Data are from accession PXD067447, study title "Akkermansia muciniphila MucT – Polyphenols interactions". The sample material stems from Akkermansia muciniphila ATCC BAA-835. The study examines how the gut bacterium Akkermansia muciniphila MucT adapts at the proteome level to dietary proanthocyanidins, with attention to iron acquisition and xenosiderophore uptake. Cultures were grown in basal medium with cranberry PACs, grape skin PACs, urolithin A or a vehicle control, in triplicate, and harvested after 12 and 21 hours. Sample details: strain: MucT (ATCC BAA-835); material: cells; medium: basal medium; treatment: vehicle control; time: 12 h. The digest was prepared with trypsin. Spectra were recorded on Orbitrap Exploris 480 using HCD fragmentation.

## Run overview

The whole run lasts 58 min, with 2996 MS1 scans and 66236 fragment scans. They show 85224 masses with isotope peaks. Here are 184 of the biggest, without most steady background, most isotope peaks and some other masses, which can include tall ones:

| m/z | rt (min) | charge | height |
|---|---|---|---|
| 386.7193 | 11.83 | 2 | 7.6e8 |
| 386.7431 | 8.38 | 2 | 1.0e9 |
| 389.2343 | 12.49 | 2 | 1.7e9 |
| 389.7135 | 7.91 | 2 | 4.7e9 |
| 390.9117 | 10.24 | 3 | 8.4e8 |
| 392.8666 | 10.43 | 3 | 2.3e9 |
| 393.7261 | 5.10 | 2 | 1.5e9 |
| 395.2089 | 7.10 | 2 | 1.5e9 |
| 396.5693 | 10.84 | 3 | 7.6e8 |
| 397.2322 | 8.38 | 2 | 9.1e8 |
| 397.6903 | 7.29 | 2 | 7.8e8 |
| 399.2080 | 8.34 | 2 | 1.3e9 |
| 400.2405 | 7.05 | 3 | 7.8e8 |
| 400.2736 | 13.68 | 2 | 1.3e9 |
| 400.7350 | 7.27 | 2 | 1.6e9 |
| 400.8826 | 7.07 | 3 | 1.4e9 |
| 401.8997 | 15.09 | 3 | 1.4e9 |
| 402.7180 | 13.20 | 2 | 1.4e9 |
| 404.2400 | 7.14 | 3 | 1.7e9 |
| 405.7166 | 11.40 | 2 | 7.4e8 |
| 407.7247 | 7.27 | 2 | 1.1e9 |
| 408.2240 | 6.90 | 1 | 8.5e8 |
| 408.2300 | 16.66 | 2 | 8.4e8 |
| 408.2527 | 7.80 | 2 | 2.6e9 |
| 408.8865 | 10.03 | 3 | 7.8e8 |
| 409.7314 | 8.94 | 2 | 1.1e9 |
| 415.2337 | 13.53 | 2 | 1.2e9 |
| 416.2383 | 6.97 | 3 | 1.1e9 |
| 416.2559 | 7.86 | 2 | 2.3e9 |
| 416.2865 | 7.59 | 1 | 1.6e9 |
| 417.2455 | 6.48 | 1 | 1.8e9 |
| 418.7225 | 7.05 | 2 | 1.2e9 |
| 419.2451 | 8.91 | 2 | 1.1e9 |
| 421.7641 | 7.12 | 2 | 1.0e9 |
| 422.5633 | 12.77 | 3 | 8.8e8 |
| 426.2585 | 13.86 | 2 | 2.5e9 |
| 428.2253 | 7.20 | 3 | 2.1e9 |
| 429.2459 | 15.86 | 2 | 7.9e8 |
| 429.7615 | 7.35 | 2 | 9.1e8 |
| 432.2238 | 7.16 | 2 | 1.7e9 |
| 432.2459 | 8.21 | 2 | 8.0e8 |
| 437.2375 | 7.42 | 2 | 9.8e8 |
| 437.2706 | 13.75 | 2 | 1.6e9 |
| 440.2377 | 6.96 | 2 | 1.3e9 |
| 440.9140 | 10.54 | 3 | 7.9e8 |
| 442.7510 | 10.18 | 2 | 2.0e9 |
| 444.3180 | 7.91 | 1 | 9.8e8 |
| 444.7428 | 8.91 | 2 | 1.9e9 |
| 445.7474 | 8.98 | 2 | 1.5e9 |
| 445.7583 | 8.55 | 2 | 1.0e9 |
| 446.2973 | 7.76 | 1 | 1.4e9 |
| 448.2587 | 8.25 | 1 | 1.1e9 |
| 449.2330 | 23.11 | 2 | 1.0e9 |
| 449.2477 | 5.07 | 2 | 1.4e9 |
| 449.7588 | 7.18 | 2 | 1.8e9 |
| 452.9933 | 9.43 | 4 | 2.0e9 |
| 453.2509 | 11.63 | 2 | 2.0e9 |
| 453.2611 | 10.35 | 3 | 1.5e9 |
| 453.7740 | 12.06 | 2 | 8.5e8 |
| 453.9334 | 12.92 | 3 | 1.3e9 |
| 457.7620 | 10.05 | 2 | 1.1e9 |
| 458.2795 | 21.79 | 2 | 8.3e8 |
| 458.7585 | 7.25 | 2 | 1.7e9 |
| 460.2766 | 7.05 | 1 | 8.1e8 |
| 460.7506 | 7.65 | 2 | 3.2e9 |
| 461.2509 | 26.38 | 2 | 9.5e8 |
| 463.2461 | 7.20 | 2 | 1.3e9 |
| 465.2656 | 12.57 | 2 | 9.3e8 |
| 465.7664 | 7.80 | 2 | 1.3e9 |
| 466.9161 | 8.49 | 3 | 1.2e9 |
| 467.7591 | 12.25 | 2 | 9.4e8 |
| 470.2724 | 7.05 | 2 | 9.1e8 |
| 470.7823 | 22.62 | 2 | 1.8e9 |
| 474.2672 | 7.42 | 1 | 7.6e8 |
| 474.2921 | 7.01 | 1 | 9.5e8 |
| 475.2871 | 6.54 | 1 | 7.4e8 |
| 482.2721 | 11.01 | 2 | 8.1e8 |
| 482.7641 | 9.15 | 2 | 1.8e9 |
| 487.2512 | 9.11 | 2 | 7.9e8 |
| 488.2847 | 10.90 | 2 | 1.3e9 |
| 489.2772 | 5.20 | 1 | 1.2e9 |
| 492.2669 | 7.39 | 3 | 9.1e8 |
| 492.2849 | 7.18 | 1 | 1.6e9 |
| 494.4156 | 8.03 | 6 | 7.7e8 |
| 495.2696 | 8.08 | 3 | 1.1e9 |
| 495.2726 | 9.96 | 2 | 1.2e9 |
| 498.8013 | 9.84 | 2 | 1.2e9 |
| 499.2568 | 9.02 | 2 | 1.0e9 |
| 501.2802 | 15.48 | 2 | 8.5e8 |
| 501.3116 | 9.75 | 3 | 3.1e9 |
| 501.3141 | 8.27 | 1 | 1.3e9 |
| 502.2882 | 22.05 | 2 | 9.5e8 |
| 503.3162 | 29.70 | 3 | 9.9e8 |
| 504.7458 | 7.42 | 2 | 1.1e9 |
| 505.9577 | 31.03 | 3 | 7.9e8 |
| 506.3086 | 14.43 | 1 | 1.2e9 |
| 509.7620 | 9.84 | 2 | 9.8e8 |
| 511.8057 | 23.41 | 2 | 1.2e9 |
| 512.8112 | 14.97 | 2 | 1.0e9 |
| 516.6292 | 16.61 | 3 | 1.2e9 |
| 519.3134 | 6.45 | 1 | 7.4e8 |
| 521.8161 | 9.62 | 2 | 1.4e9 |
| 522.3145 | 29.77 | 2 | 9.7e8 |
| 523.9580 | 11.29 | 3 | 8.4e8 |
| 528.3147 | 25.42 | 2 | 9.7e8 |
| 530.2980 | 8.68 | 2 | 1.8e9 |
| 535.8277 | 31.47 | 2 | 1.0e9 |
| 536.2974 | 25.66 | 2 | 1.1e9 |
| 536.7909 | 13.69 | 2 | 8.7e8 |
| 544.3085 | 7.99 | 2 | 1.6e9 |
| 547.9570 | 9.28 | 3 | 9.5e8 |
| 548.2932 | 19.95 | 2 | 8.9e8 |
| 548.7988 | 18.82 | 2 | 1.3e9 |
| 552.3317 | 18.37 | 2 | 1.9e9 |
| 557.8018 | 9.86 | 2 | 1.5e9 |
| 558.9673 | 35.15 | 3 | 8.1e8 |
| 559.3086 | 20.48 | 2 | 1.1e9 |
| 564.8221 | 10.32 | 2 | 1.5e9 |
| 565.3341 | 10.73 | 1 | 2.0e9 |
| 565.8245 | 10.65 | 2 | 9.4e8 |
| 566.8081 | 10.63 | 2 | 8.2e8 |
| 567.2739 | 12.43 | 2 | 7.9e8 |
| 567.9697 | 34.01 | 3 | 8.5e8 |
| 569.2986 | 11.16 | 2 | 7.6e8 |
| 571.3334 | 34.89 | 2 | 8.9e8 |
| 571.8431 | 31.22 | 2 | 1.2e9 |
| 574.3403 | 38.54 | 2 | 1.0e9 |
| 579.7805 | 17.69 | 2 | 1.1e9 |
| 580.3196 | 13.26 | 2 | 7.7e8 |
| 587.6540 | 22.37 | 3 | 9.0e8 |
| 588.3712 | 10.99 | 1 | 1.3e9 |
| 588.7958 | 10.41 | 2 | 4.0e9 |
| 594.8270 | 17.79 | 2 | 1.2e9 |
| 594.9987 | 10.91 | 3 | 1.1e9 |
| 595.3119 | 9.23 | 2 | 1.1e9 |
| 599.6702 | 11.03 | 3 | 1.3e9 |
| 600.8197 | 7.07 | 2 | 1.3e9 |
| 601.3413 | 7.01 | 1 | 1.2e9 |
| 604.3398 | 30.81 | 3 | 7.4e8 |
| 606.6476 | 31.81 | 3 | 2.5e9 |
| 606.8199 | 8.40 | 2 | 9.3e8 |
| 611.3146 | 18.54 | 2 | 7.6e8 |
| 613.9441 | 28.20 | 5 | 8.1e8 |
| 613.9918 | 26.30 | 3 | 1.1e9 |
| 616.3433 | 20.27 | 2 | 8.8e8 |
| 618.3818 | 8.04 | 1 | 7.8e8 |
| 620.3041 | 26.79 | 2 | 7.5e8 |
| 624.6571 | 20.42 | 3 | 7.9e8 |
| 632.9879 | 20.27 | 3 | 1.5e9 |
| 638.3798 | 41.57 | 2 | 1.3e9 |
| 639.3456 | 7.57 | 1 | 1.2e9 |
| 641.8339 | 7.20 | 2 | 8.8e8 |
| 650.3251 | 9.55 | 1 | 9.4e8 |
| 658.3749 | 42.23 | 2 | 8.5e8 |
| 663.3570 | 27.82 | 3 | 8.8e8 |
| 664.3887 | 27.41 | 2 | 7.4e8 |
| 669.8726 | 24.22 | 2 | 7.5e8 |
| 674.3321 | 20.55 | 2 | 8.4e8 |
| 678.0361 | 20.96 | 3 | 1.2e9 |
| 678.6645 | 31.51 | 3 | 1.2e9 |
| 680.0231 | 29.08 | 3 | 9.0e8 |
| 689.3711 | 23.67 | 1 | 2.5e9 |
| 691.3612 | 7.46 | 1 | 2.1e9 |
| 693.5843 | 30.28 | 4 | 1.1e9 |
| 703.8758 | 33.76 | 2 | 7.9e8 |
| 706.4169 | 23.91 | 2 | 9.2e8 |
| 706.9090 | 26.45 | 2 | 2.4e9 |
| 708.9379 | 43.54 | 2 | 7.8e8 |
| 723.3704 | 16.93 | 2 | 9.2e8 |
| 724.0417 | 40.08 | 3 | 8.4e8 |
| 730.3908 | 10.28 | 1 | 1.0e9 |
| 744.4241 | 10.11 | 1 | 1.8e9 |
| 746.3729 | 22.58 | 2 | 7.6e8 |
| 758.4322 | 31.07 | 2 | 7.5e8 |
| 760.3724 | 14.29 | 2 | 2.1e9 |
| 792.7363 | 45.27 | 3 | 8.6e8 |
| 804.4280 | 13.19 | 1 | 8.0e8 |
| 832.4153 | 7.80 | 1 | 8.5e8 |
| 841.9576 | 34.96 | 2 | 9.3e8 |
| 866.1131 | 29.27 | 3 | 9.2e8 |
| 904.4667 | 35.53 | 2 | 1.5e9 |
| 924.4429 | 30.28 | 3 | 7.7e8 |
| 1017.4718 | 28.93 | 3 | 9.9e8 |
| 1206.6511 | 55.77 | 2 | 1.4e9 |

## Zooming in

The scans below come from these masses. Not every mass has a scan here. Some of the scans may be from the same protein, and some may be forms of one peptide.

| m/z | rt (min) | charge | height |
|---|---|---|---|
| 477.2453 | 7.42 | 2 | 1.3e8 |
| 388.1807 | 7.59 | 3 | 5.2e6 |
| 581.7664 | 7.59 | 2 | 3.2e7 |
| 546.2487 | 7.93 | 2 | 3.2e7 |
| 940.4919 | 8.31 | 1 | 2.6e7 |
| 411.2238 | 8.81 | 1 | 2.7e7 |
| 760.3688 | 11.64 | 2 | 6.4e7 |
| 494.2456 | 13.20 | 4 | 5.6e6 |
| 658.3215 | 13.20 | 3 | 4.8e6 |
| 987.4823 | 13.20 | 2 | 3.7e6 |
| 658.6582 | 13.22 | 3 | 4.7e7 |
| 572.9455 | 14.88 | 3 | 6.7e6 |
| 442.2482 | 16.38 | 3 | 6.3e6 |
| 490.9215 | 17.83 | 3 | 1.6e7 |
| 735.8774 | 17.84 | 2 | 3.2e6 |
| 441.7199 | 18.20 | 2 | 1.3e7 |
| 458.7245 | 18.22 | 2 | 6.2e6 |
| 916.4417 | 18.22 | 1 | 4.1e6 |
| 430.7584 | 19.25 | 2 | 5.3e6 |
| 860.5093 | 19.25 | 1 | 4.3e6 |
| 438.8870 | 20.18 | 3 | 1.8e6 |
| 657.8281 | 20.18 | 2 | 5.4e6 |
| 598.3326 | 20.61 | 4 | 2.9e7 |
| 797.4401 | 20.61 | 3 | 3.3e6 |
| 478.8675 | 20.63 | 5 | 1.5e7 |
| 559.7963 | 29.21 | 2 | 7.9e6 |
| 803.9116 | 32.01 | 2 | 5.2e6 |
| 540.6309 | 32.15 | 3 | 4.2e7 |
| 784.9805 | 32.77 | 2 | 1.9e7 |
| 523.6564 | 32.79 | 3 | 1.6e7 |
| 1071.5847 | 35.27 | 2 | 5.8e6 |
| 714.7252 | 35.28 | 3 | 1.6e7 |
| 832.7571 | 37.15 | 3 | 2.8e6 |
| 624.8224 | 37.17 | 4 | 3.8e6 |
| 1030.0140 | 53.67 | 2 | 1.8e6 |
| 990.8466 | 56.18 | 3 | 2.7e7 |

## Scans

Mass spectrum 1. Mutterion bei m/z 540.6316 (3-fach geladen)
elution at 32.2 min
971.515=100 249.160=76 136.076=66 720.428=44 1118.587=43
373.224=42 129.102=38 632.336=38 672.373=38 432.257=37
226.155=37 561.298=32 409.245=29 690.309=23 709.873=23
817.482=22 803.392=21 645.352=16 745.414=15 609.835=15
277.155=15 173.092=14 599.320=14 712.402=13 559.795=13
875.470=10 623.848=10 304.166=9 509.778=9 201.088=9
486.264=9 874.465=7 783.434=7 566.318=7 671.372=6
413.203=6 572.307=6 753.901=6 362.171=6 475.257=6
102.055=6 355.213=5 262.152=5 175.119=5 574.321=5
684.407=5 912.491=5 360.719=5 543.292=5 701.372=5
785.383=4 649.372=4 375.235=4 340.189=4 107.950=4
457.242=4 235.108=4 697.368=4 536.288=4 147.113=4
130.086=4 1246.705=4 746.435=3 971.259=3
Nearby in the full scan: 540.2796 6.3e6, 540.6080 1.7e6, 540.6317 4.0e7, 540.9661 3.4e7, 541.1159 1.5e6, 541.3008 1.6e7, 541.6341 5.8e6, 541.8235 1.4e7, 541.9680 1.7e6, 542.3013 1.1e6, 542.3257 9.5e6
Fragment annotation: 102.055 (imm(E)), 136.076 (imm(Y)), 173.092 (int(AE-CO)), 175.119 (y1), 201.088 (int(AE)), 226.155 (int(PK)), 249.160 (a2), 262.152 (y2), 277.155 (b2), 340.189 (int(PEL)), 373.224 (int(PKF)), 375.235 (y3), 432.257 (y4), 486.264 (y9^2), 536.288 (int(YPKF)), 543.292 (y5-H2O), 559.795 (y10^2), 561.298 (y5), 599.320 (int(PKFPE)), 623.848 (y11^2), 632.336 (y6), 649.372 (b5), 672.373 (y12^2), 712.402 (int(PKFPEL)), 745.414 (y7), 753.901 (y13^2), 874.465 (y8), 875.470 (b7), 971.515 (y9), 1118.587 (y10)
Candidates:
* IYPKFPELAEGLSR	firm, 99%
From: Arginine biosynthesis bifunctional protein ArgJ (argJ, B2UKZ7)

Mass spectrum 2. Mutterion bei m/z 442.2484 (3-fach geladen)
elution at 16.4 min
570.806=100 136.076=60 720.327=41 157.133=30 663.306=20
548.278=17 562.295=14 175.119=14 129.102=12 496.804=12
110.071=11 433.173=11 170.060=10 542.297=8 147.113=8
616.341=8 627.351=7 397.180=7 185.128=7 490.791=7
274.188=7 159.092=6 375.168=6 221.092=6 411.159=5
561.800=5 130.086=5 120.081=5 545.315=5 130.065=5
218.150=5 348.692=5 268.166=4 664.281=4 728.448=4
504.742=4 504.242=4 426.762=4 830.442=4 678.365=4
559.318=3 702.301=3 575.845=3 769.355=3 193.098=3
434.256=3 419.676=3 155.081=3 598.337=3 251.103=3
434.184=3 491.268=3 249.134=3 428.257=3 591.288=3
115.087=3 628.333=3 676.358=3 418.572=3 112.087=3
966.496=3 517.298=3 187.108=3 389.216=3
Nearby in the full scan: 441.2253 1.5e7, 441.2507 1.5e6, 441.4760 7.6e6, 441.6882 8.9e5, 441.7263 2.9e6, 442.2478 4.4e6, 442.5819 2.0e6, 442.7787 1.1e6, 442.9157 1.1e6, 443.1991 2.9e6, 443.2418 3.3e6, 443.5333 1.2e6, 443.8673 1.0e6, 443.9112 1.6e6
Fragment annotation: 110.071 (imm(H)), 112.087 (imm(R-NH3)), 157.133 (a2), 175.119 (y1), 185.128 (b2), 426.762 (y7^2), 490.791 (y9^2), 542.297 (y10^2), 561.800 (y11-H2O^2), 562.295 (y11-NH3^2), 570.806 (y11^2), 627.351 (y12^2)
Candidates:
* ALGCGAHLSALRR	firm, 99%
From: tRNA pseudouridine synthase B (truB, B2UQ50)

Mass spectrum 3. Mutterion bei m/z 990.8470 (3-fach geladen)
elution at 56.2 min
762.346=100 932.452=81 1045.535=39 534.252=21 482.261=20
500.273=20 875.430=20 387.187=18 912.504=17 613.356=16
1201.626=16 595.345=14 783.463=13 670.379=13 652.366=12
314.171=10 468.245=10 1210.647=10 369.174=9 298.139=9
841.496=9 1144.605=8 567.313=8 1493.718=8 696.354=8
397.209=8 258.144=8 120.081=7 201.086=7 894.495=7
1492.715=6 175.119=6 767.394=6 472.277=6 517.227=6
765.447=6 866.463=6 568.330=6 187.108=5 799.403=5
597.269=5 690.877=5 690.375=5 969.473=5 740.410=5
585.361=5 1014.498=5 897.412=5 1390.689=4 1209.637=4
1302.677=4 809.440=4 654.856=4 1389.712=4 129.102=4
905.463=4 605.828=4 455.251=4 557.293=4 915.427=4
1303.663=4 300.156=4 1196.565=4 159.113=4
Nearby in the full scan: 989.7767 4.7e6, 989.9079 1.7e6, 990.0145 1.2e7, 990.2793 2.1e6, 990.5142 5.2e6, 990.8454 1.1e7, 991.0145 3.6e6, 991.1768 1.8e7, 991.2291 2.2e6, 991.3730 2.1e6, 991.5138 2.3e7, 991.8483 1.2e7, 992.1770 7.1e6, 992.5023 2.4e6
Fragment annotation: 159.113 (a2), 175.119 (y1), 187.108 (b2), 201.086 (int(AE)), 258.144 (b3), 298.139 (int(EPA)), 300.156 (int(VAE)), 314.171 (int(AEL)), 369.174 (b4-H2O), 387.187 (b4), 397.209 (int(GLEP)), 468.245 (int(PAEVA)), 472.277 (a5), 482.261 (b5-H2O), 500.273 (b5), 517.227 (y4-NH3), 534.252 (y4), 567.313 (int(PAEVAV)), 585.361 (a6), 595.345 (b6-H2O), 613.356 (b6), 652.366 (b7-H2O), 670.379 (b7), 762.346 (y6), 765.447 (b8-H2O), 783.463 (b8), 875.430 (y7), 894.495 (b9-H2O), 912.504 (b9), 915.427 (y8-NH3), 932.452 (y8), 1045.535 (y9), 1144.605 (y10), 1201.626 (y11), 1209.637 (b12), 1302.677 (y12), 1389.712 (y13), 1492.715 (y14), 1493.718 (y14 13C)
Candidates:
* SVAELLGLEPAEVAVCSTGVIGLPMPMMR	firm, 99%
From: Arginine biosynthesis bifunctional protein ArgJ (argJ, B2UKZ7)

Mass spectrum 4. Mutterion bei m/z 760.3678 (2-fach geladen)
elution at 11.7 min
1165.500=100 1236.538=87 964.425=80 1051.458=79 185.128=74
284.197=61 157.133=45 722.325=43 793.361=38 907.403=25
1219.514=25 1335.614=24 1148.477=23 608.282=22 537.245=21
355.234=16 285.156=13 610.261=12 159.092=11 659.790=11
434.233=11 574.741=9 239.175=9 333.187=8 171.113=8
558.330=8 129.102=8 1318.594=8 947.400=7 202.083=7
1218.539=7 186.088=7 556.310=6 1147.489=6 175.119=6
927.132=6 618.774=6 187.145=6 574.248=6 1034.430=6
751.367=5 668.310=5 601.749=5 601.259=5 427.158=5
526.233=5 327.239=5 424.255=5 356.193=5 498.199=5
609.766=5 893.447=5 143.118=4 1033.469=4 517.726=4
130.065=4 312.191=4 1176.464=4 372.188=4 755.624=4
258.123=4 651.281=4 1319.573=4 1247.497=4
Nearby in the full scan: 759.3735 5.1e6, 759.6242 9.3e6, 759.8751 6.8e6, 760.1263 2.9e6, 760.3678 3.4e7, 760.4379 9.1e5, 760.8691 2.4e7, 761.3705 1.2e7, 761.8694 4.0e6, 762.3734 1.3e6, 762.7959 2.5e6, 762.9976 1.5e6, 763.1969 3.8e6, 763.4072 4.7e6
Fragment annotation: 143.118 (int(VA-CO)), 157.133 (a2), 171.113 (int(VA)), 175.119 (y1), 185.128 (b2), 186.088 (int(AN)), 202.083 (int(NS)), 284.197 (b3), 285.156 (int(VAN)), 327.239 (a4), 333.187 (y3), 355.234 (b4), 372.188 (int(VANS)), 434.233 (y4), 526.233 (y11^2), 537.245 (y5), 556.310 (b6), 574.248 (y12-H2O^2), 574.741 (y12-NH3^2), 608.282 (y6), 609.766 (y13-H2O^2), 610.261 (y13-NH3^2), 618.774 (y13^2), 659.790 (y14-NH3^2), 668.310 (y14^2), 722.325 (y7), 751.367 (p-H2O^2), 793.361 (y8), 907.403 (y9), 947.400 (y10-NH3), 964.425 (y10), 1034.430 (y11-NH3), 1051.458 (y11), 1147.489 (y12-H2O), 1148.477 (y12-NH3), 1165.500 (y12), 1219.514 (y13-NH3), 1236.538 (y13), 1335.614 (y14)
Candidates:
* AIVANSGNANACTGTR	firm, 99%
From: Arginine biosynthesis bifunctional protein ArgJ (argJ, B2UKZ7)

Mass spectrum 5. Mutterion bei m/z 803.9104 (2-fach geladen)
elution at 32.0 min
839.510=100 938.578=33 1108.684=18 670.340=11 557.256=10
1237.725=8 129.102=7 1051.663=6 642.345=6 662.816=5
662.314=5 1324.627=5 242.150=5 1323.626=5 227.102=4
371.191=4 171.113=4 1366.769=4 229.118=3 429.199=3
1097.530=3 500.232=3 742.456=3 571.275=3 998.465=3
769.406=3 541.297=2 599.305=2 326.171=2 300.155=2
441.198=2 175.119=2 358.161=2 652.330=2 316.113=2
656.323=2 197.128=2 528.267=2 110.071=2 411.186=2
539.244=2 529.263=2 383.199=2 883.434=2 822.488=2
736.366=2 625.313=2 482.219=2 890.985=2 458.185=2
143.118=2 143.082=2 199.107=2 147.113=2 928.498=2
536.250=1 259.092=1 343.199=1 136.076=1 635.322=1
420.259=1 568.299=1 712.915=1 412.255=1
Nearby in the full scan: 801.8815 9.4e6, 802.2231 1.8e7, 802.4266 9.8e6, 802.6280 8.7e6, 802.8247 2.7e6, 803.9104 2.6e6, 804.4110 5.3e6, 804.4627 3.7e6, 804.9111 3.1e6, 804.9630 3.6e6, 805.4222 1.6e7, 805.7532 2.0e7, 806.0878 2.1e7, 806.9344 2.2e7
Fragment annotation: 129.102 (y1-H2O), 143.118 (a2), 147.113 (y1), 171.113 (b2), 536.250 (y4), 635.322 (y5), 662.314 (y11^2), 662.816 (y11^2 13C), 736.366 (y6), 883.434 (y7), 998.465 (y8), 1097.530 (y9), 1323.626 (y11), 1324.627 (y11 13C)
Candidates:
* VAIPEVDFTVQC[Propionamide]SK	tentative, 40%
* something else	tentative, 60%
From: tRNA pseudouridine synthase B (truB, B2UQ50), if the peptide is right

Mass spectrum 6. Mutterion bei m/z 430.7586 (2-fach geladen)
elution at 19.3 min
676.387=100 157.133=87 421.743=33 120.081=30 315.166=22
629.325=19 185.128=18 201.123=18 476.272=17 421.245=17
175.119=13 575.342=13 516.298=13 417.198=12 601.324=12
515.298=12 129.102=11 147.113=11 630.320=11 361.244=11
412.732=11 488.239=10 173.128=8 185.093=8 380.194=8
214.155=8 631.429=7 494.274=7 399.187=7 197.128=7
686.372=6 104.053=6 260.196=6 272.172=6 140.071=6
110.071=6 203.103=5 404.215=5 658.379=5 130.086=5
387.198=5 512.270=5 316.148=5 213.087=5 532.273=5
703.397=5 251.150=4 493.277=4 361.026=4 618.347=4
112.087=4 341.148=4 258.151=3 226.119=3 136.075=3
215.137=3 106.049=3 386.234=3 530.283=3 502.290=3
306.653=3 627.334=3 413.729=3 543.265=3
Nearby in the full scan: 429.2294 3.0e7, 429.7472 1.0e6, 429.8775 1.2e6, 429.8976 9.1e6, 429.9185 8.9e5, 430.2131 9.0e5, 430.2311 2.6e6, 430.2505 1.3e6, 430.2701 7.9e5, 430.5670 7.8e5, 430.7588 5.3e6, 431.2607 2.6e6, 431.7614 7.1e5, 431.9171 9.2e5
Fragment annotation: 129.102 (y1-H2O), 130.086 (y1-NH3), 147.113 (y1), 157.133 (a2), 173.128 (int(TV-CO)), 185.128 (b2), 197.128 (int(IT-H2O)), 201.123 (int(TV)), 215.137 (int(IT)), 260.196 (y2), 316.148 (int(TVD)), 361.244 (y3), 386.234 (y7-H2O^2), 417.198 (int(TVDT)), 476.272 (y4), 575.342 (y5), 601.324 (b6), 658.379 (y6-H2O), 676.387 (y6)
Candidates:
* AITVDTLK	firm, 99%
From: tRNA pseudouridine synthase B (truB, B2UQ50)

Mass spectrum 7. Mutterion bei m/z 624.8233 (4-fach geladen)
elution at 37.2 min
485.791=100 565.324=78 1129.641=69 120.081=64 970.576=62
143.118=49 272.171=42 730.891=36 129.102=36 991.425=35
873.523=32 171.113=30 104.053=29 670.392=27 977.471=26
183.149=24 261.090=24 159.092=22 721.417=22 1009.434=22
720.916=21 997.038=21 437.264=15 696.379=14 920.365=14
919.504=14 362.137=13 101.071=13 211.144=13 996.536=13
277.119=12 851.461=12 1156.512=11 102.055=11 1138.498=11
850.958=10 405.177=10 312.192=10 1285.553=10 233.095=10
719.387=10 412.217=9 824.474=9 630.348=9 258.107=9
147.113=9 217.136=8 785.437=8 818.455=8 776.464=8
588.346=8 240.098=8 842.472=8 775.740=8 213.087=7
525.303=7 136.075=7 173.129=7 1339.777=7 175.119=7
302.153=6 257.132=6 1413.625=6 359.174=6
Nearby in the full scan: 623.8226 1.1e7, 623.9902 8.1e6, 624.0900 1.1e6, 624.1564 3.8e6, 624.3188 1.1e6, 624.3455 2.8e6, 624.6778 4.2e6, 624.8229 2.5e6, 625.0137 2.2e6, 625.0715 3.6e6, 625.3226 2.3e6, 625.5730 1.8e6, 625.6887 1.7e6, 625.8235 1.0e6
Fragment annotation: 101.071 (imm(Q)), 102.055 (a1), 104.053 (imm(M)), 120.081 (imm(F)), 129.102 (y1-H2O), 147.113 (y1), 405.177 (int(FEQ)), 437.264 (y8^2), 485.791 (y9^2), 776.464 (y7), 873.523 (y8), 970.576 (y9), 991.425 (b9-H2O), 1009.434 (b9), 1138.498 (b10-H2O), 1156.512 (b10), 1285.553 (b11), 1413.625 (b12)
Candidates:
* EAFDRFDGAFEQIPPMVSAIKK	good, 90%
From: tRNA pseudouridine synthase B (truB, B2UQ50)
Probable second peptide in the scan: AVMETPIPLTVMGKLDR (3+, m/z 624.35): 171.113 (b2), 175.119 (y1), 302.153 (b3), 588.346 (y5), 719.387 (y6), 818.455 (y7), 919.504 (y8), 1129.641 (y10), 1339.777 (y12)

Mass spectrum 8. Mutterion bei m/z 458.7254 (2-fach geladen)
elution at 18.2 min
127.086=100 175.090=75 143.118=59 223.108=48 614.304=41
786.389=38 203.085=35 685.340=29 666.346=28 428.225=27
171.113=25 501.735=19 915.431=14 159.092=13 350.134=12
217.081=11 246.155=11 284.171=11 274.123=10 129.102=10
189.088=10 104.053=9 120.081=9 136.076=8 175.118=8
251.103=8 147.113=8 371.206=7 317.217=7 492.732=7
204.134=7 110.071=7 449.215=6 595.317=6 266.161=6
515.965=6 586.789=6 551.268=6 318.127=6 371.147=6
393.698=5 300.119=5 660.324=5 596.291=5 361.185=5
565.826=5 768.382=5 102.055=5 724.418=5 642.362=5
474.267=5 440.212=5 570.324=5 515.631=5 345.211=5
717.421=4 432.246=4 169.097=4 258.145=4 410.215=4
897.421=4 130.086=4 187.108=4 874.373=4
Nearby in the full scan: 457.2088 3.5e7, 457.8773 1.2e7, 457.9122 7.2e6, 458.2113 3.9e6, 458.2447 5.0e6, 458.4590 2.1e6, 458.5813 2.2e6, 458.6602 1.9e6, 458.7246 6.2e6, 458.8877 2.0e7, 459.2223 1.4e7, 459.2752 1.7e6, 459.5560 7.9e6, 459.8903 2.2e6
Fragment annotation: 129.102 (y1-H2O), 130.086 (y1-NH3), 136.076 (imm(Y)), 147.113 (y1), 187.108 (y2-NH3), 204.134 (y2), 223.108 (a2), 251.103 (b2), 317.217 (y3), 432.246 (y4), 666.346 (y6)
Candidates:
* SYAYDIGK	firm, 99%
From: tRNA pseudouridine synthase B (truB, B2UQ50)
Probable second peptide in the scan: AMAVSETAWGSHK (3+, m/z 458.89): 203.085 (b2), 274.123 (b3), 284.171 (y2), 371.206 (y3), 428.225 (y4), 614.304 (y5), 685.340 (y6), 786.389 (y7), 915.431 (y8)

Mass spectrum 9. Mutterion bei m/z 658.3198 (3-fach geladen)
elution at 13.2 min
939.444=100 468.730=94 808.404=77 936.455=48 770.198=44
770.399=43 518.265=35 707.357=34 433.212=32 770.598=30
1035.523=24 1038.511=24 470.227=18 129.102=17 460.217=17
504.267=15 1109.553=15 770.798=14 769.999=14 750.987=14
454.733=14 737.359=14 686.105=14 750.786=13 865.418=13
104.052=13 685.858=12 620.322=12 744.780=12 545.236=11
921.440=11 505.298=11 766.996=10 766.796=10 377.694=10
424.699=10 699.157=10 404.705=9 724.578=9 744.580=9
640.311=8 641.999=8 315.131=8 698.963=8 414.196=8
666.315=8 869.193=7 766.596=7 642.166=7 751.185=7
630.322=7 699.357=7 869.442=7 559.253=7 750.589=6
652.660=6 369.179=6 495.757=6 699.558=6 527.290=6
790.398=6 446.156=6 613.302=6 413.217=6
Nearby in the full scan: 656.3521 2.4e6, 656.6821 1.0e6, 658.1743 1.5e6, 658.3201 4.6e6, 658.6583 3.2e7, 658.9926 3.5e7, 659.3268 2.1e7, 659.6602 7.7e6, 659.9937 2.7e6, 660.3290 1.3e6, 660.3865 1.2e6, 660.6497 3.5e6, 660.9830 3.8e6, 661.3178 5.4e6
Fragment annotation: -
Candidates: unassigned

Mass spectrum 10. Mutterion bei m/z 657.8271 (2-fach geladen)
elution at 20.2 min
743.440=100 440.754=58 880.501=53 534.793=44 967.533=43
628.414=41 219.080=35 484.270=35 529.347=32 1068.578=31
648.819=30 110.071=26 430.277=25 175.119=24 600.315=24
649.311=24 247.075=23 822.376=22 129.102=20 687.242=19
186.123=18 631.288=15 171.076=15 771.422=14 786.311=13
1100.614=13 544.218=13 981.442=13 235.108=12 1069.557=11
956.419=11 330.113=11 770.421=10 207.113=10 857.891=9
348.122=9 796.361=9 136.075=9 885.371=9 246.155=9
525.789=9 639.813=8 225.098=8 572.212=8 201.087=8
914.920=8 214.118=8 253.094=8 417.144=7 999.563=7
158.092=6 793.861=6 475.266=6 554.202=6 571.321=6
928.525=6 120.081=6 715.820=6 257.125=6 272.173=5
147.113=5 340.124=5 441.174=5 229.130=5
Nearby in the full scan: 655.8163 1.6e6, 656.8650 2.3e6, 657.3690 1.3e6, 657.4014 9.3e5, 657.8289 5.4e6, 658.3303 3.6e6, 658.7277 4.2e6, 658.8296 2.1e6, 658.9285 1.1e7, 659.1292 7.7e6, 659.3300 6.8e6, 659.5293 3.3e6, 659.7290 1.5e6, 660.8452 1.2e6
Fragment annotation: 110.071 (imm(H)), 158.092 (y1-NH3), 175.119 (y1), 219.080 (a2), 225.098 (int(SH)), 229.130 (y2-NH3), 246.155 (y2), 247.075 (b2), 253.094 (int(HD)), 330.113 (b3-H2O), 340.124 (int(SHD)), 348.122 (b3), 417.144 (b4-H2O), 430.277 (y4), 440.754 (y8^2), 441.174 (int(TSHD)), 475.266 (y9-H2O^2), 484.270 (y9^2), 525.789 (y10-H2O^2), 529.347 (y5), 534.793 (y10^2), 544.218 (a5), 554.202 (b5-H2O), 572.212 (b5), 600.315 (y11^2), 628.414 (y6), 648.819 (p-H2O^2), 649.311 (p-NH3^2), 687.242 (b6), 743.440 (y7), 786.311 (b7), 880.501 (y8), 885.371 (b8), 956.419 (b9), 967.533 (y9), 1068.578 (y10)
Candidates:
* DMTSHDVVAIAR	firm, 99%
From: tRNA pseudouridine synthase B (truB, B2UQ50)

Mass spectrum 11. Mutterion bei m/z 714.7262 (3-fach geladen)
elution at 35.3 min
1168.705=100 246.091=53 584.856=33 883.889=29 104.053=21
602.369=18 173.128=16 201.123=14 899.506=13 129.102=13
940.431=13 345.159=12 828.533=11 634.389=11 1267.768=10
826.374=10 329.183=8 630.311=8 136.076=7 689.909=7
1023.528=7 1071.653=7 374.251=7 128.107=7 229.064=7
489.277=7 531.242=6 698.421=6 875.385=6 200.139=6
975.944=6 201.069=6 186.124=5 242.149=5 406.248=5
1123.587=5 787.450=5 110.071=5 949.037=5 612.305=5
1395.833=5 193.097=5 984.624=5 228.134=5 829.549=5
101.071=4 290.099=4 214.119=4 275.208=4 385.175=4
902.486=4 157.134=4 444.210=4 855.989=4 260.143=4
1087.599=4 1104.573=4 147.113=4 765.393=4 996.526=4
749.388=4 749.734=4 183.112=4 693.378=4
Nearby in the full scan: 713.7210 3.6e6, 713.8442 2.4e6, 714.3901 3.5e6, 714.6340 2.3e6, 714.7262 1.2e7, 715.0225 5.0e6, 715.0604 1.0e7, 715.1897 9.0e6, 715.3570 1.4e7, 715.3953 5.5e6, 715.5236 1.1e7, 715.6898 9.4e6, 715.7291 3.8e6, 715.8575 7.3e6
Fragment annotation: 101.071 (imm(Q)), 104.053 (imm(M)), 173.128 (int(SI-CO)), 183.112 (int(SI-H2O)), 186.124 (int(NV-CO)), 200.139 (int(KA)), 201.123 (int(SI)), 214.119 (int(NV)), 228.134 (int(QV)), 229.064 (b2-NH3), 242.149 (int(IQ)), 246.091 (b2), 290.099 (int(SDS)), 329.183 (int(SIQ)), 345.159 (b3), 374.251 (y3), 444.210 (int(DSIQ)), 489.277 (y4), 584.856 (y11^2), 602.369 (y5), 634.389 (y12^2), 689.909 (y13-NH3^2), 698.421 (y13^2), 828.533 (y7), 855.989 (y16^2), 875.385 (b8), 899.506 (y17^2), 949.037 (y18^2), 984.624 (y9), 1071.653 (y10), 1168.705 (y11), 1267.768 (y12), 1395.833 (y13)
Candidates:
* MNVSDSIQVPSGVLLIDKAR	firm, 99%
From: tRNA pseudouridine synthase B (truB, B2UQ50)

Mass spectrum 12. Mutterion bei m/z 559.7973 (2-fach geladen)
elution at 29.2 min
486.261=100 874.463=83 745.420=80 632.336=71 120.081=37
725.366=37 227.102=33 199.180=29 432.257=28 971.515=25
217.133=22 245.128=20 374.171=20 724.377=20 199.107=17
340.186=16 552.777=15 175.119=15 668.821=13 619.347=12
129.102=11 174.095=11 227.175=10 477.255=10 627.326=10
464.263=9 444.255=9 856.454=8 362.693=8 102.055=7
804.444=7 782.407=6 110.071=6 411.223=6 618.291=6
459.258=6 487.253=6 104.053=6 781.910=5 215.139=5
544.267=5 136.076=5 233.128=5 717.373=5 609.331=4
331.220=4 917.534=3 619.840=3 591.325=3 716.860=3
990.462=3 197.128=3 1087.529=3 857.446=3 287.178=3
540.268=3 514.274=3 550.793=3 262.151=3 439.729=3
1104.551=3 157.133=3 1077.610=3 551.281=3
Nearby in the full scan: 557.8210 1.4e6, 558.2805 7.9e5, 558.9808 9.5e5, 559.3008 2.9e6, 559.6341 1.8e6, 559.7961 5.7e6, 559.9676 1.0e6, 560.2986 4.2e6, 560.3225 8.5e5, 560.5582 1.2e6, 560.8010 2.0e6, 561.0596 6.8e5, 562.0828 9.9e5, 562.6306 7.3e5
Relative to scan 1, this peptide measures about 501.29 Da lighter. The peaks in common include scan 1's y1, y2, y4, y6, y7, y8, y9 and y9^2. Shifted by that mass: scan 1's b7 to 374.171 (b3 here).
Fragment annotation: 102.055 (imm(E)), 120.081 (imm(F)), 175.119 (y1), 199.107 (int(PE-CO)), 217.133 (a2), 227.102 (int(PE)), 245.128 (b2), 262.151 (y2), 340.186 (int(PEL)), 374.171 (b3), 411.223 (int(PELA)), 432.257 (y4), 459.258 (a4), 477.255 (y9-H2O^2), 486.261 (y9^2), 487.253 (b4), 540.268 (int(PELAE)), 544.267 (y5-NH3), 550.793 (p-H2O^2), 551.281 (p-NH3^2), 632.336 (y6), 745.420 (y7), 856.454 (y8-H2O), 857.446 (b8), 874.463 (y8), 971.515 (y9)
Candidates:
* FPELAEGLSR	firm, 99%
From: Arginine biosynthesis bifunctional protein ArgJ (argJ, B2UKZ7)

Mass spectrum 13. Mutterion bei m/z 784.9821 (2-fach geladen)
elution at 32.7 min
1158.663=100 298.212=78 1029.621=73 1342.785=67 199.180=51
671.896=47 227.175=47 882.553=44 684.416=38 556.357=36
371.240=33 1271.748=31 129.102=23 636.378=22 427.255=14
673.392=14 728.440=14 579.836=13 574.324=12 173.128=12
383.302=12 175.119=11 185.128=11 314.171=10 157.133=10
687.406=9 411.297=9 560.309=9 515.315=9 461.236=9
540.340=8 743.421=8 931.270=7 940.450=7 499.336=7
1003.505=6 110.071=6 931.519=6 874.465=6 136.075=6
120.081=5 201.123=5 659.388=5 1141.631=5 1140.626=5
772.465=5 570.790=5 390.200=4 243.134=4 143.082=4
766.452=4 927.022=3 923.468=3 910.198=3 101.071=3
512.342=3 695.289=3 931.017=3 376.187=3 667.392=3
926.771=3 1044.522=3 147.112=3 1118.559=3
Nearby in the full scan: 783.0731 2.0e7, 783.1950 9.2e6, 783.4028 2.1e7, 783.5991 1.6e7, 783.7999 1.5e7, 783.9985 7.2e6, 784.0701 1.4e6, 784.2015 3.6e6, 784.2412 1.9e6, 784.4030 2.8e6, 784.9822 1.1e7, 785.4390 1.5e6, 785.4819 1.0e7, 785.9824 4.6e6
Fragment annotation: 101.071 (imm(Q)), 120.081 (imm(F)), 157.133 (int(IA-CO)), 175.119 (y1), 185.128 (int(IA)), 199.180 (a2), 227.175 (b2), 243.134 (int(IE)), 298.212 (b3), 314.171 (int(AIE)), 371.240 (y3), 376.187 (int(EFV)), 383.302 (a4), 390.200 (int(IEF)), 411.297 (b4), 427.255 (int(IAIE)), 461.236 (int(AIEF)), 499.336 (y4), 512.342 (a5), 515.315 (y9^2), 540.340 (b5), 556.357 (y5), 579.836 (y10^2), 636.378 (y11^2), 667.392 (y6-NH3), 671.896 (y12^2), 684.416 (y6), 687.406 (b6), 728.440 (y13^2), 766.452 (y7-NH3), 882.553 (y8), 1029.621 (y9), 1141.631 (y10-NH3), 1158.663 (y10), 1271.748 (y11), 1342.785 (y12)
Candidates:
* IIAIEFVVQGKPVR	firm, 99%
From: Arginine biosynthesis bifunctional protein ArgJ (argJ, B2UKZ7)

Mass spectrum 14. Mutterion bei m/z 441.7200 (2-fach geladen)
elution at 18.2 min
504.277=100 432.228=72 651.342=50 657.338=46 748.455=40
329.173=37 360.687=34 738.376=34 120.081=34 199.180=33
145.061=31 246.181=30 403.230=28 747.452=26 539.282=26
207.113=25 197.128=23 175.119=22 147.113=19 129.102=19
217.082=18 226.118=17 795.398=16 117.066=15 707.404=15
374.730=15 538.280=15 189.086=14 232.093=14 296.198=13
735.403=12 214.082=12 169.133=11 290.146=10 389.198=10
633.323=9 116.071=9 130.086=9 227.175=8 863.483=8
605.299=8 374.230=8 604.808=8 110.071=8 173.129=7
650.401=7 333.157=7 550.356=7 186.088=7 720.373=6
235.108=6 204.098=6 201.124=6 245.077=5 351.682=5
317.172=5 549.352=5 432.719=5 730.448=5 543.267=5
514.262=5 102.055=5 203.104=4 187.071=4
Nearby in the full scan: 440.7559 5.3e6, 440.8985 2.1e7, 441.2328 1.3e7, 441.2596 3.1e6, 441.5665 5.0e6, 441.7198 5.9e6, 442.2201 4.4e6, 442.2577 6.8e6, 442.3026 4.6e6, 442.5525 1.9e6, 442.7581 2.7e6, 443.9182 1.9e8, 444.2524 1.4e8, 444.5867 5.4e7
Fragment annotation: 117.066 (a2), 120.081 (imm(F)), 145.061 (b2), 175.119 (y1), 204.098 (a3), 214.082 (b3-H2O), 232.093 (b3), 290.146 (y2), 317.172 (y5-H2O^2), 360.687 (y6-H2O^2), 389.198 (y7-H2O^2), 403.230 (y3), 432.719 (p-H2O^2), 504.277 (y4), 651.342 (y5), 720.373 (y6-H2O), 738.376 (y6), 795.398 (y7)
Candidates:
* SGSFTLDR	firm, 99%
From: tRNA pseudouridine synthase B (truB, B2UQ50)

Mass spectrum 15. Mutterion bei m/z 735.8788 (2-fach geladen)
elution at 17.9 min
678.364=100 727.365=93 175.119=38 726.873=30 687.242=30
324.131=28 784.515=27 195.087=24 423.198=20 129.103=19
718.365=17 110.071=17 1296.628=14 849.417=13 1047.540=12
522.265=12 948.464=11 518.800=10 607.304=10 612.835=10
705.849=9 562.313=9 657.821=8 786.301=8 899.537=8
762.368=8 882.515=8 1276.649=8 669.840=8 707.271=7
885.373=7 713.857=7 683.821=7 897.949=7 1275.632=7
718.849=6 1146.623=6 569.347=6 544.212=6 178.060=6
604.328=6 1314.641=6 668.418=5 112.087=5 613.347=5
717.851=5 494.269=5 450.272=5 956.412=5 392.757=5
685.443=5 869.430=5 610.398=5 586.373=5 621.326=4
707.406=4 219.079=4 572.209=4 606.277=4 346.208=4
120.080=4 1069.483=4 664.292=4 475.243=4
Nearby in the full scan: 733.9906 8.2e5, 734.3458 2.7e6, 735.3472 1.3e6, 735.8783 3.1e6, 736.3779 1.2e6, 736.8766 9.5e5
Against scan 10, this peptide measures about 156.10 Da heavier. Shared peaks include that scan's b5, b6, b7, b8, b9 and y1. Shifted by that mass, divided by the ion's charge: scan 10's y4 to 586.373 (y5 here), y5 to 685.443 (y6 here), y6 to 784.515 (y7 here), y7 to 899.537 (y8 here), y8^2 to 518.800 (y9^2 here).
Fragment annotation: 110.071 (imm(H)), 112.087 (imm(R-NH3)), 175.119 (y1), 219.079 (a2), 392.757 (y7^2), 450.272 (y8^2), 518.800 (y9^2), 544.212 (a5), 562.313 (y10^2), 569.347 (y5-NH3), 572.209 (b5), 586.373 (y5), 604.328 (y11-NH3^2), 612.835 (y11^2), 668.418 (y6-NH3), 669.840 (y12-NH3^2), 678.364 (y12^2), 685.443 (y6), 687.242 (b6), 726.873 (p-H2O^2), 727.365 (p-NH3^2), 784.515 (y7), 786.301 (b7), 882.515 (y8-NH3), 885.373 (b8), 899.537 (y8), 956.412 (b9), 1069.483 (b10), 1296.628 (b12)
Candidates:
* DMTSHDVVAIARR	firm, 99%
From: tRNA pseudouridine synthase B (truB, B2UQ50)

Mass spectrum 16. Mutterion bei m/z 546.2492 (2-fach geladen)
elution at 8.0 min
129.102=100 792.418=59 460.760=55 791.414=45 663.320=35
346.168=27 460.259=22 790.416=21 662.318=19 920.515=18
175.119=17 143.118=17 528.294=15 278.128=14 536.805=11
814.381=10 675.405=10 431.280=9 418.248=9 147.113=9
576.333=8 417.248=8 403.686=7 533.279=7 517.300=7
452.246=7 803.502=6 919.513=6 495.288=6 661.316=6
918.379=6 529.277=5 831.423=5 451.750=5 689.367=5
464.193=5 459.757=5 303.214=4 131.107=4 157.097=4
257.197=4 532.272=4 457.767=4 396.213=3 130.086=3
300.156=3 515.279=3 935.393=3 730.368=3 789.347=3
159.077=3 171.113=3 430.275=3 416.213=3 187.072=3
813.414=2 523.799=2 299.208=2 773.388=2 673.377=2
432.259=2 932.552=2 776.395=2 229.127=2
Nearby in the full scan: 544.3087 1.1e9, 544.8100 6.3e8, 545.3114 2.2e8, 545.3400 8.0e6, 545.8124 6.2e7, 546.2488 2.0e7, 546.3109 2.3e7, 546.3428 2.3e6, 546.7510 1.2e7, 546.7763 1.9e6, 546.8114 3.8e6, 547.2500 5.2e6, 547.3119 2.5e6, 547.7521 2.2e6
Fragment annotation: 129.102 (a2), 157.097 (b2), 175.119 (y1), 278.128 (y2), 346.168 (y6^2), 403.686 (y7^2), 464.193 (y4), 814.381 (b8), 918.379 (y8-NH3), 935.393 (y8)
Candidates:
* GVEDARGECR	fair, 70%
* something else	speculative, 30%
From: Arginine biosynthesis bifunctional protein ArgJ (argJ, B2UKZ7), if the peptide is right

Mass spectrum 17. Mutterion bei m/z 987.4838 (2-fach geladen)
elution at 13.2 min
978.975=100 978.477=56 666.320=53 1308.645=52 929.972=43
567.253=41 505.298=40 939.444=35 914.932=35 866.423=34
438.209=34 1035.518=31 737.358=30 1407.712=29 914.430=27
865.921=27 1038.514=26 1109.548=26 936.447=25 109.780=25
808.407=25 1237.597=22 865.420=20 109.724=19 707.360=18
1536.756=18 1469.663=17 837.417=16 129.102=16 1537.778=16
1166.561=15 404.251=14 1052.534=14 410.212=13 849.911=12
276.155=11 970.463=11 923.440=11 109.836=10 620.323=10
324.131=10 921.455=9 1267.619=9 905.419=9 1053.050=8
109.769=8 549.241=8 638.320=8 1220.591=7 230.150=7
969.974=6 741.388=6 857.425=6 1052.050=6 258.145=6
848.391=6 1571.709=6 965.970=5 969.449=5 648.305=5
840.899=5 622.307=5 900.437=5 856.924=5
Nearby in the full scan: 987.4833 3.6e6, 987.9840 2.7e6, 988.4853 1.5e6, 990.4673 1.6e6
Fragment annotation: 129.102 (y1-H2O), 230.150 (int(TK)), 258.145 (y2-H2O), 276.155 (y2), 324.131 (int(GHE)), 404.251 (y3), 410.212 (a4), 438.209 (b4), 505.298 (y4), 549.241 (b5-H2O), 567.253 (b5), 620.323 (y5), 638.320 (a6), 648.305 (b6-H2O), 666.320 (b6), 707.360 (y6), 737.358 (b7), 808.407 (y7), 837.417 (y15^2), 840.899 (b16-H2O^2), 848.391 (b8-NH3), 849.911 (b16^2), 856.924 (y16-H2O^2), 857.425 (y16-H2O^2 13C), 865.420 (b8), 865.921 (y16^2), 866.423 (y16^2 13C), 905.419 (b17-H2O^2), 914.430 (b17^2), 914.932 (b17^2 13C), 921.455 (y17-NH3^2), 929.972 (y17^2), 936.447 (b9), 939.444 (y8), 978.477 (p-H2O^2), 978.975 (p-NH3^2), 1035.518 (b10), 1038.514 (y9), 1109.548 (y10), 1166.561 (b11), 1220.591 (y11-NH3), 1237.597 (y11), 1267.619 (b12), 1308.645 (y12), 1407.712 (y13), 1469.663 (b14), 1536.756 (y14)
Candidates:
* DKGHEVAQAVMTSDTKEK	firm, 99%
From: Arginine biosynthesis bifunctional protein ArgJ (argJ, B2UKZ7)

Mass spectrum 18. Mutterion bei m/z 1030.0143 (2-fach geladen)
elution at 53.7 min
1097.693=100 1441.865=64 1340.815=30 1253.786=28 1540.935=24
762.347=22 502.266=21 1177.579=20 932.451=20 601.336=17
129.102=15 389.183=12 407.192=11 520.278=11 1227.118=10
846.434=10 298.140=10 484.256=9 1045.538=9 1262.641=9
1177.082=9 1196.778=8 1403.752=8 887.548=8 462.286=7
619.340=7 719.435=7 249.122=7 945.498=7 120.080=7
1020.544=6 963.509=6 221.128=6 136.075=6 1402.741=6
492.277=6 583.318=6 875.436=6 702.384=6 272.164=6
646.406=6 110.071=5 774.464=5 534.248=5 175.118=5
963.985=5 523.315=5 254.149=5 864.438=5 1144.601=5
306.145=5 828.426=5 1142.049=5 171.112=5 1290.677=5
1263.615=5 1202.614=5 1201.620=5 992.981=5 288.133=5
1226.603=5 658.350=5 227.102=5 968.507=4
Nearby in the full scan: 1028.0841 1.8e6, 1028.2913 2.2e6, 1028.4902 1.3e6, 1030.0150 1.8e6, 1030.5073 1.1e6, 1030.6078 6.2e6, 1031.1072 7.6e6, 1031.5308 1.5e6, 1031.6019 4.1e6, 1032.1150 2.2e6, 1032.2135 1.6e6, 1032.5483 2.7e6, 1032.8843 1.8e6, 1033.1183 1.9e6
Relative to scan 3, the neutral mass is about 911.51 Da lighter. Recurring here: scan 3's y1, y4, y6, y7, y8, y9, y10 and y11. Shifted by that mass: that scan's b12 to 298.140 (b3 here).
Fragment annotation: 175.118 (y1), 298.140 (b3), 534.248 (y4), 762.347 (y6), 875.436 (y7), 932.451 (y8), 1045.538 (y9), 1144.601 (y10), 1201.620 (y11), 1202.614 (y11 13C)
Candidates:
* PAEVAVCSTGVIGLPMPMMR	good, 90%
From: Arginine biosynthesis bifunctional protein ArgJ (argJ, B2UKZ7)

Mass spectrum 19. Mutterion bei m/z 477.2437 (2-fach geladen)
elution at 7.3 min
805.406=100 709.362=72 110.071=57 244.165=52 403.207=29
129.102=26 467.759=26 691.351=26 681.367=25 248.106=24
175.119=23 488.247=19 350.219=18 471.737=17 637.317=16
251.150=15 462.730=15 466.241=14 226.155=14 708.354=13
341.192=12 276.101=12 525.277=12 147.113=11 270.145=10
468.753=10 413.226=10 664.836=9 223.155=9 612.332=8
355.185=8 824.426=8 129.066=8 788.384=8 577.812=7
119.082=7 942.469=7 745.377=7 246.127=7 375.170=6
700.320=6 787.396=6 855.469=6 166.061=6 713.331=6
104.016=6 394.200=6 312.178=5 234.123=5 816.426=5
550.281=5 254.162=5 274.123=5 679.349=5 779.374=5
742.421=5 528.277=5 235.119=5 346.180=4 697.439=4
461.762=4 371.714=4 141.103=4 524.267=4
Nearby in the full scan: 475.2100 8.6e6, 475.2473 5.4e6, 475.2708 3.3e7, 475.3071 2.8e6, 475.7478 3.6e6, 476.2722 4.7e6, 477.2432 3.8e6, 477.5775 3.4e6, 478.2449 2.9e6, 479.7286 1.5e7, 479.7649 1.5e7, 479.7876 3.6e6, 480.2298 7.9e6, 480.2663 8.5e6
Fragment annotation: 110.071 (imm(H)), 175.119 (y1), 223.155 (a2), 251.150 (b2), 350.219 (b3), 779.374 (b7), 816.426 (y7)
Candidates:
* HIVQDGER	good, 90%
From: Arginine biosynthesis bifunctional protein ArgJ (argJ, B2UKZ7)

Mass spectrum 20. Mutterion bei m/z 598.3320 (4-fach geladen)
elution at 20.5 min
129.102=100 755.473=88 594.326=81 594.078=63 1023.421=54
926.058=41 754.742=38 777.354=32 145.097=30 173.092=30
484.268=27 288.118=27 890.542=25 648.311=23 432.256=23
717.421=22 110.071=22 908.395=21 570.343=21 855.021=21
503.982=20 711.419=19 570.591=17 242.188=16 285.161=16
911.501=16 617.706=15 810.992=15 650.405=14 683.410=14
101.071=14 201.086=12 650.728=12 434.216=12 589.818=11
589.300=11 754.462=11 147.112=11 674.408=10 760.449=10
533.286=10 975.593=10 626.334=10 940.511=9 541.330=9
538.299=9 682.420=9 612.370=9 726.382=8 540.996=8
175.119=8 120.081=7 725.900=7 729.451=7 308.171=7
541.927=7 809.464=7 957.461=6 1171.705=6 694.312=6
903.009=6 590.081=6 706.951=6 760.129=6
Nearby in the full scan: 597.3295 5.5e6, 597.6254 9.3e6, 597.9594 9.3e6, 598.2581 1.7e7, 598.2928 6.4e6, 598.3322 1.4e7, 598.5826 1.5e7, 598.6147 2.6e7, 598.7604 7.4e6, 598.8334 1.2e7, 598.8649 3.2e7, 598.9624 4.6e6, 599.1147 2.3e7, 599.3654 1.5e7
Fragment annotation: 101.071 (imm(Q)), 110.071 (imm(H)), 120.081 (imm(F)), 175.119 (y1), 285.161 (y5^2), 308.171 (int(HGI)), 432.256 (y4), 484.268 (y13^3), 538.299 (b5-H2O), 594.078 (p-NH3^4), 594.326 (p-NH3^4 13C), 626.334 (y6), 725.900 (y13^2), 754.742 (y20^3), 809.464 (b14^2), 911.501 (b16^2), 940.511 (b8)
Candidates:
* KGQEIVREPRPVEVFGHGISR	good, 90%
From: tRNA pseudouridine synthase B (truB, B2UQ50)
Probable second peptide in the scan: TADMEDVMQR (2+, m/z 598.26): 173.092 (b2), 288.118 (b3), 434.216 (y3), 533.286 (y4), 648.311 (y5), 777.354 (y6), 908.395 (y7), 1023.421 (y8)

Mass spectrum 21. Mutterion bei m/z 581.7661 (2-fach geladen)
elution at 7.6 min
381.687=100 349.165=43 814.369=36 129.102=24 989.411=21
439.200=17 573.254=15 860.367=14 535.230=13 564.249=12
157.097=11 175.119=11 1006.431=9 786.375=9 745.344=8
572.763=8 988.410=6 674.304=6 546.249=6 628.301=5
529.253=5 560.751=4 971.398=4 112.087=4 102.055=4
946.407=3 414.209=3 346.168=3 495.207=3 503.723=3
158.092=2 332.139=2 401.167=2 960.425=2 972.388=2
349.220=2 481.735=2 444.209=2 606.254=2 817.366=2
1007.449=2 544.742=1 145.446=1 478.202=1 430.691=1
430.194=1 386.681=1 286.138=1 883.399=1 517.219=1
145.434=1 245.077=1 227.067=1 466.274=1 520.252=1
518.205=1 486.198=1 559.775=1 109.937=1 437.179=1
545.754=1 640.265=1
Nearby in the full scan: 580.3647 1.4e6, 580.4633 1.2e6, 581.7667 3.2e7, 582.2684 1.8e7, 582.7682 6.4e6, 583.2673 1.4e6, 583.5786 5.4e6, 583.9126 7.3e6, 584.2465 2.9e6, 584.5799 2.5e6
Fragment annotation: 102.055 (imm(E)), 112.087 (imm(R-NH3)), 129.102 (a2), 157.097 (b2), 158.092 (y1-NH3), 175.119 (y1), 227.067 (int(ED-H2O)), 245.077 (int(ED)), 286.138 (b3), 332.139 (y2-NH3), 346.168 (y5^2), 349.165 (y2), 381.687 (y6^2), 401.167 (b4), 414.209 (int(ARGE)), 430.194 (y7-H2O^2), 430.691 (y7-NH3^2), 439.200 (y7^2), 478.202 (y3), 486.198 (b9-NH3^2), 495.207 (y8-NH3^2), 503.723 (y8^2), 517.219 (y4-H2O), 518.205 (y4-NH3), 535.230 (y4), 544.742 (y9-NH3^2), 572.763 (p-H2O^2), 573.254 (p-NH3^2), 628.301 (b6), 674.304 (y5-NH3), 745.344 (y6-NH3), 786.375 (a8), 814.369 (b8), 860.367 (y7-NH3), 960.425 (a9), 971.398 (b9-NH3), 988.410 (b9), 989.411 (y8-NH3), 1006.431 (y8)
Candidates:
* GVEDARGEC[Propionamide]R	good, 90%
From: Arginine biosynthesis bifunctional protein ArgJ (argJ, B2UKZ7)

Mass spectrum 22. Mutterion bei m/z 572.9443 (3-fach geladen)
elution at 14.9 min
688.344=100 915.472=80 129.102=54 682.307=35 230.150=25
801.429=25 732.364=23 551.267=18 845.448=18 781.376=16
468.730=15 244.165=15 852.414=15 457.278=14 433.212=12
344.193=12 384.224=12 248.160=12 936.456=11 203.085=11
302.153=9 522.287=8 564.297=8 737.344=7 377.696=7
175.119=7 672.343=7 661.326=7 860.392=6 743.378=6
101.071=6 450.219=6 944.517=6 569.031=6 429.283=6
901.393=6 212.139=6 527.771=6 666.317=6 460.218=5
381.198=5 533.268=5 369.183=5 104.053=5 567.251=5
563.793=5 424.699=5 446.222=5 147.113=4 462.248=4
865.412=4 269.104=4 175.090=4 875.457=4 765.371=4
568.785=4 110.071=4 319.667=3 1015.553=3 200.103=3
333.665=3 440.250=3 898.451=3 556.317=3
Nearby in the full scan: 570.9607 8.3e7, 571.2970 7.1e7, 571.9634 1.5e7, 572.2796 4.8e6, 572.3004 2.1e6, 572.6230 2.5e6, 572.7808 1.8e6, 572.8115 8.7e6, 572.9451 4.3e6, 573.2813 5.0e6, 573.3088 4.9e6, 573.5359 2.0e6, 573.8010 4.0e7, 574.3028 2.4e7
Compared with scan 17, the neutral mass is about 257.14 Da lighter. The peaks in common include that scan's b5, b6, b8 and b9. Moved by the same mass: scan 17's y3 to 147.113 (y1 here), y4 to 248.160 (y2 here), y6 to 450.219 (y4 here), y7 to 551.267 (y5 here), y8 to 682.307 (y6 here).
Fragment annotation: 101.071 (imm(Q)), 104.053 (imm(M)), 110.071 (imm(H)), 129.102 (y1-H2O), 147.113 (y1), 230.150 (y2-H2O), 248.160 (y2), 333.665 (b6^2), 369.183 (b7^2), 424.699 (b8-NH3^2), 433.212 (b8^2), 450.219 (y4), 460.218 (b9-NH3^2), 468.730 (b9^2), 551.267 (y5), 567.251 (b5), 666.317 (b6), 682.307 (y6), 781.376 (y7), 852.414 (y8), 865.412 (b8), 936.456 (b9)
Candidates:
* DKGHEVAQAVMTSDTK	firm, 99%
From: Arginine biosynthesis bifunctional protein ArgJ (argJ, B2UKZ7)
Probable second peptide in the scan: MAVIAQTQER (2+, m/z 573.80): 175.119 (y1), 203.085 (b2), 302.153 (b3), 533.268 (y4), 661.326 (y5), 732.364 (y6), 845.448 (y7), 944.517 (y8), 1015.553 (y9)

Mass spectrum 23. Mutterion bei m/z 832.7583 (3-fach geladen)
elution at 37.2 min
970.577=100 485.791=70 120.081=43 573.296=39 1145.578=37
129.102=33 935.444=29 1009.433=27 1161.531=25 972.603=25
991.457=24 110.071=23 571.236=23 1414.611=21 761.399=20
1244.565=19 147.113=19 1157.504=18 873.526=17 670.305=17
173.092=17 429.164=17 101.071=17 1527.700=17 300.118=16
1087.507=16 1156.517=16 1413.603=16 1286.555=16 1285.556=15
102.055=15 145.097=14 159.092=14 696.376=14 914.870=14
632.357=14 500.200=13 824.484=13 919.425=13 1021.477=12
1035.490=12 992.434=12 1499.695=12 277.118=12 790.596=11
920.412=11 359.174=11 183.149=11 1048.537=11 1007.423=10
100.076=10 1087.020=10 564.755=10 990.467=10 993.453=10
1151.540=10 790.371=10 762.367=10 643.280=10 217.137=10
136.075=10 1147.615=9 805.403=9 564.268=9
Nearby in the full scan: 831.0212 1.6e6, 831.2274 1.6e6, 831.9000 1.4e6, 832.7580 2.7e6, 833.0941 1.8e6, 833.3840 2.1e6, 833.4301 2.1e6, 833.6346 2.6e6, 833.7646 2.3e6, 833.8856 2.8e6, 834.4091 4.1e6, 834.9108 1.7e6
Same neutral mass as scan 7, in a different charge state and at about the same time. Recurring here: scan 7's b9, b10, b11, b12, y1, y8, y9 and y9^2.
Fragment annotation: 101.071 (imm(Q)), 102.055 (a1), 120.081 (imm(F)), 129.102 (y1-H2O), 147.113 (y1), 173.092 (a2), 485.791 (y9^2), 643.280 (b11^2), 873.526 (y8), 970.577 (y9), 1009.433 (b9), 1156.517 (b10), 1285.556 (b11), 1286.555 (b11 13C), 1413.603 (b12), 1414.611 (b12 13C)
Candidates:
* EAFDRFDGAFEQIPPMVSAIKK	good, 90%
From: tRNA pseudouridine synthase B (truB, B2UQ50)

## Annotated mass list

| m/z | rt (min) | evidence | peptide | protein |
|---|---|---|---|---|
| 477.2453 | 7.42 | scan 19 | HIVQDGER | argJ |
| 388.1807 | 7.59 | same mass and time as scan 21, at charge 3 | GVEDARGEC[Propionamide]R | argJ |
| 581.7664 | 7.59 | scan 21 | GVEDARGEC[Propionamide]R | argJ |
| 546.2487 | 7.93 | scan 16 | GVEDARGECR (uncertain) | argJ, if the peptide is right |
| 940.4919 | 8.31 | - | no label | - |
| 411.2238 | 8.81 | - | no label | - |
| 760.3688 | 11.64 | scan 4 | AIVANSGNANACTGTR | argJ |
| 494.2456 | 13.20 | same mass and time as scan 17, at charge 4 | DKGHEVAQAVMTSDTKEK | argJ |
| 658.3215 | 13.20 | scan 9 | no label | - |
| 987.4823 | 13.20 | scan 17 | DKGHEVAQAVMTSDTKEK | argJ |
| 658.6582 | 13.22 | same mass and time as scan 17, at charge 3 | DKGHEVAQAVMTSDTKEK | argJ |
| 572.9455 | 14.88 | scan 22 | DKGHEVAQAVMTSDTK | argJ |
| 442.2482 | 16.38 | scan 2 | ALGCGAHLSALRR | truB |
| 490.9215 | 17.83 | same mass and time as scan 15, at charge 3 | DMTSHDVVAIARR | truB |
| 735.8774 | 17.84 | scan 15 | DMTSHDVVAIARR | truB |
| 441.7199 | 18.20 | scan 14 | SGSFTLDR | truB |
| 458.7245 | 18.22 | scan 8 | SYAYDIGK | truB |
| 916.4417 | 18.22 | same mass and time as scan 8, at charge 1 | SYAYDIGK | truB |
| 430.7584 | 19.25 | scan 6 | AITVDTLK | truB |
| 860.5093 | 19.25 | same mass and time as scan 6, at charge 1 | AITVDTLK | truB |
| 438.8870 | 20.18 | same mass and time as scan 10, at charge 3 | DMTSHDVVAIAR | truB |
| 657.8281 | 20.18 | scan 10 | DMTSHDVVAIAR | truB |
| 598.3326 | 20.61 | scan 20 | KGQEIVREPRPVEVFGHGISR | truB |
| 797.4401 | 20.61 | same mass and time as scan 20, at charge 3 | KGQEIVREPRPVEVFGHGISR | truB |
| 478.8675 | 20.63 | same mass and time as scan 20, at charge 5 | KGQEIVREPRPVEVFGHGISR | truB |
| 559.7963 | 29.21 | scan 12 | FPELAEGLSR | argJ |
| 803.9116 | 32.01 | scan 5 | VAIPEVDFTVQC[Propionamide]SK (only a guess) | truB, if the peptide is right |
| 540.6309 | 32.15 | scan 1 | IYPKFPELAEGLSR | argJ |
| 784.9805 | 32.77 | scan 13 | IIAIEFVVQGKPVR | argJ |
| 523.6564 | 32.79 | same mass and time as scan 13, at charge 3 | IIAIEFVVQGKPVR | argJ |
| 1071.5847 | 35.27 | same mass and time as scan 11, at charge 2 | MNVSDSIQVPSGVLLIDKAR | truB |
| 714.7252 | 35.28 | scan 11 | MNVSDSIQVPSGVLLIDKAR | truB |
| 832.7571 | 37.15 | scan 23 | EAFDRFDGAFEQIPPMVSAIKK | truB |
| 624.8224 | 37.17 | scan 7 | EAFDRFDGAFEQIPPMVSAIKK | truB |
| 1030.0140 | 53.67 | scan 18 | PAEVAVCSTGVIGLPMPMMR | argJ |
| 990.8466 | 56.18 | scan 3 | SVAELLGLEPAEVAVCSTGVIGLPMPMMR | argJ |

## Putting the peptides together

- Scans 1, 3, 4, 12, 13, 17, 18, 19, 21 and 22: 10 peptides of Arginine biosynthesis bifunctional protein ArgJ (argJ, B2UKZ7). These scans cover residues 77-177 and 272-279 of its 417 residues. Scan 16 may belong here too.
- Scans 2, 6, 7, 8, 10, 11, 14, 15, 20 and 23: 9 peptides of tRNA pseudouridine synthase B (truB, B2UQ50). These scans cover residues 1-33, 110-131, 142-162, 182-202 and 205-220 of its 244 residues. Scan 5 may belong here too.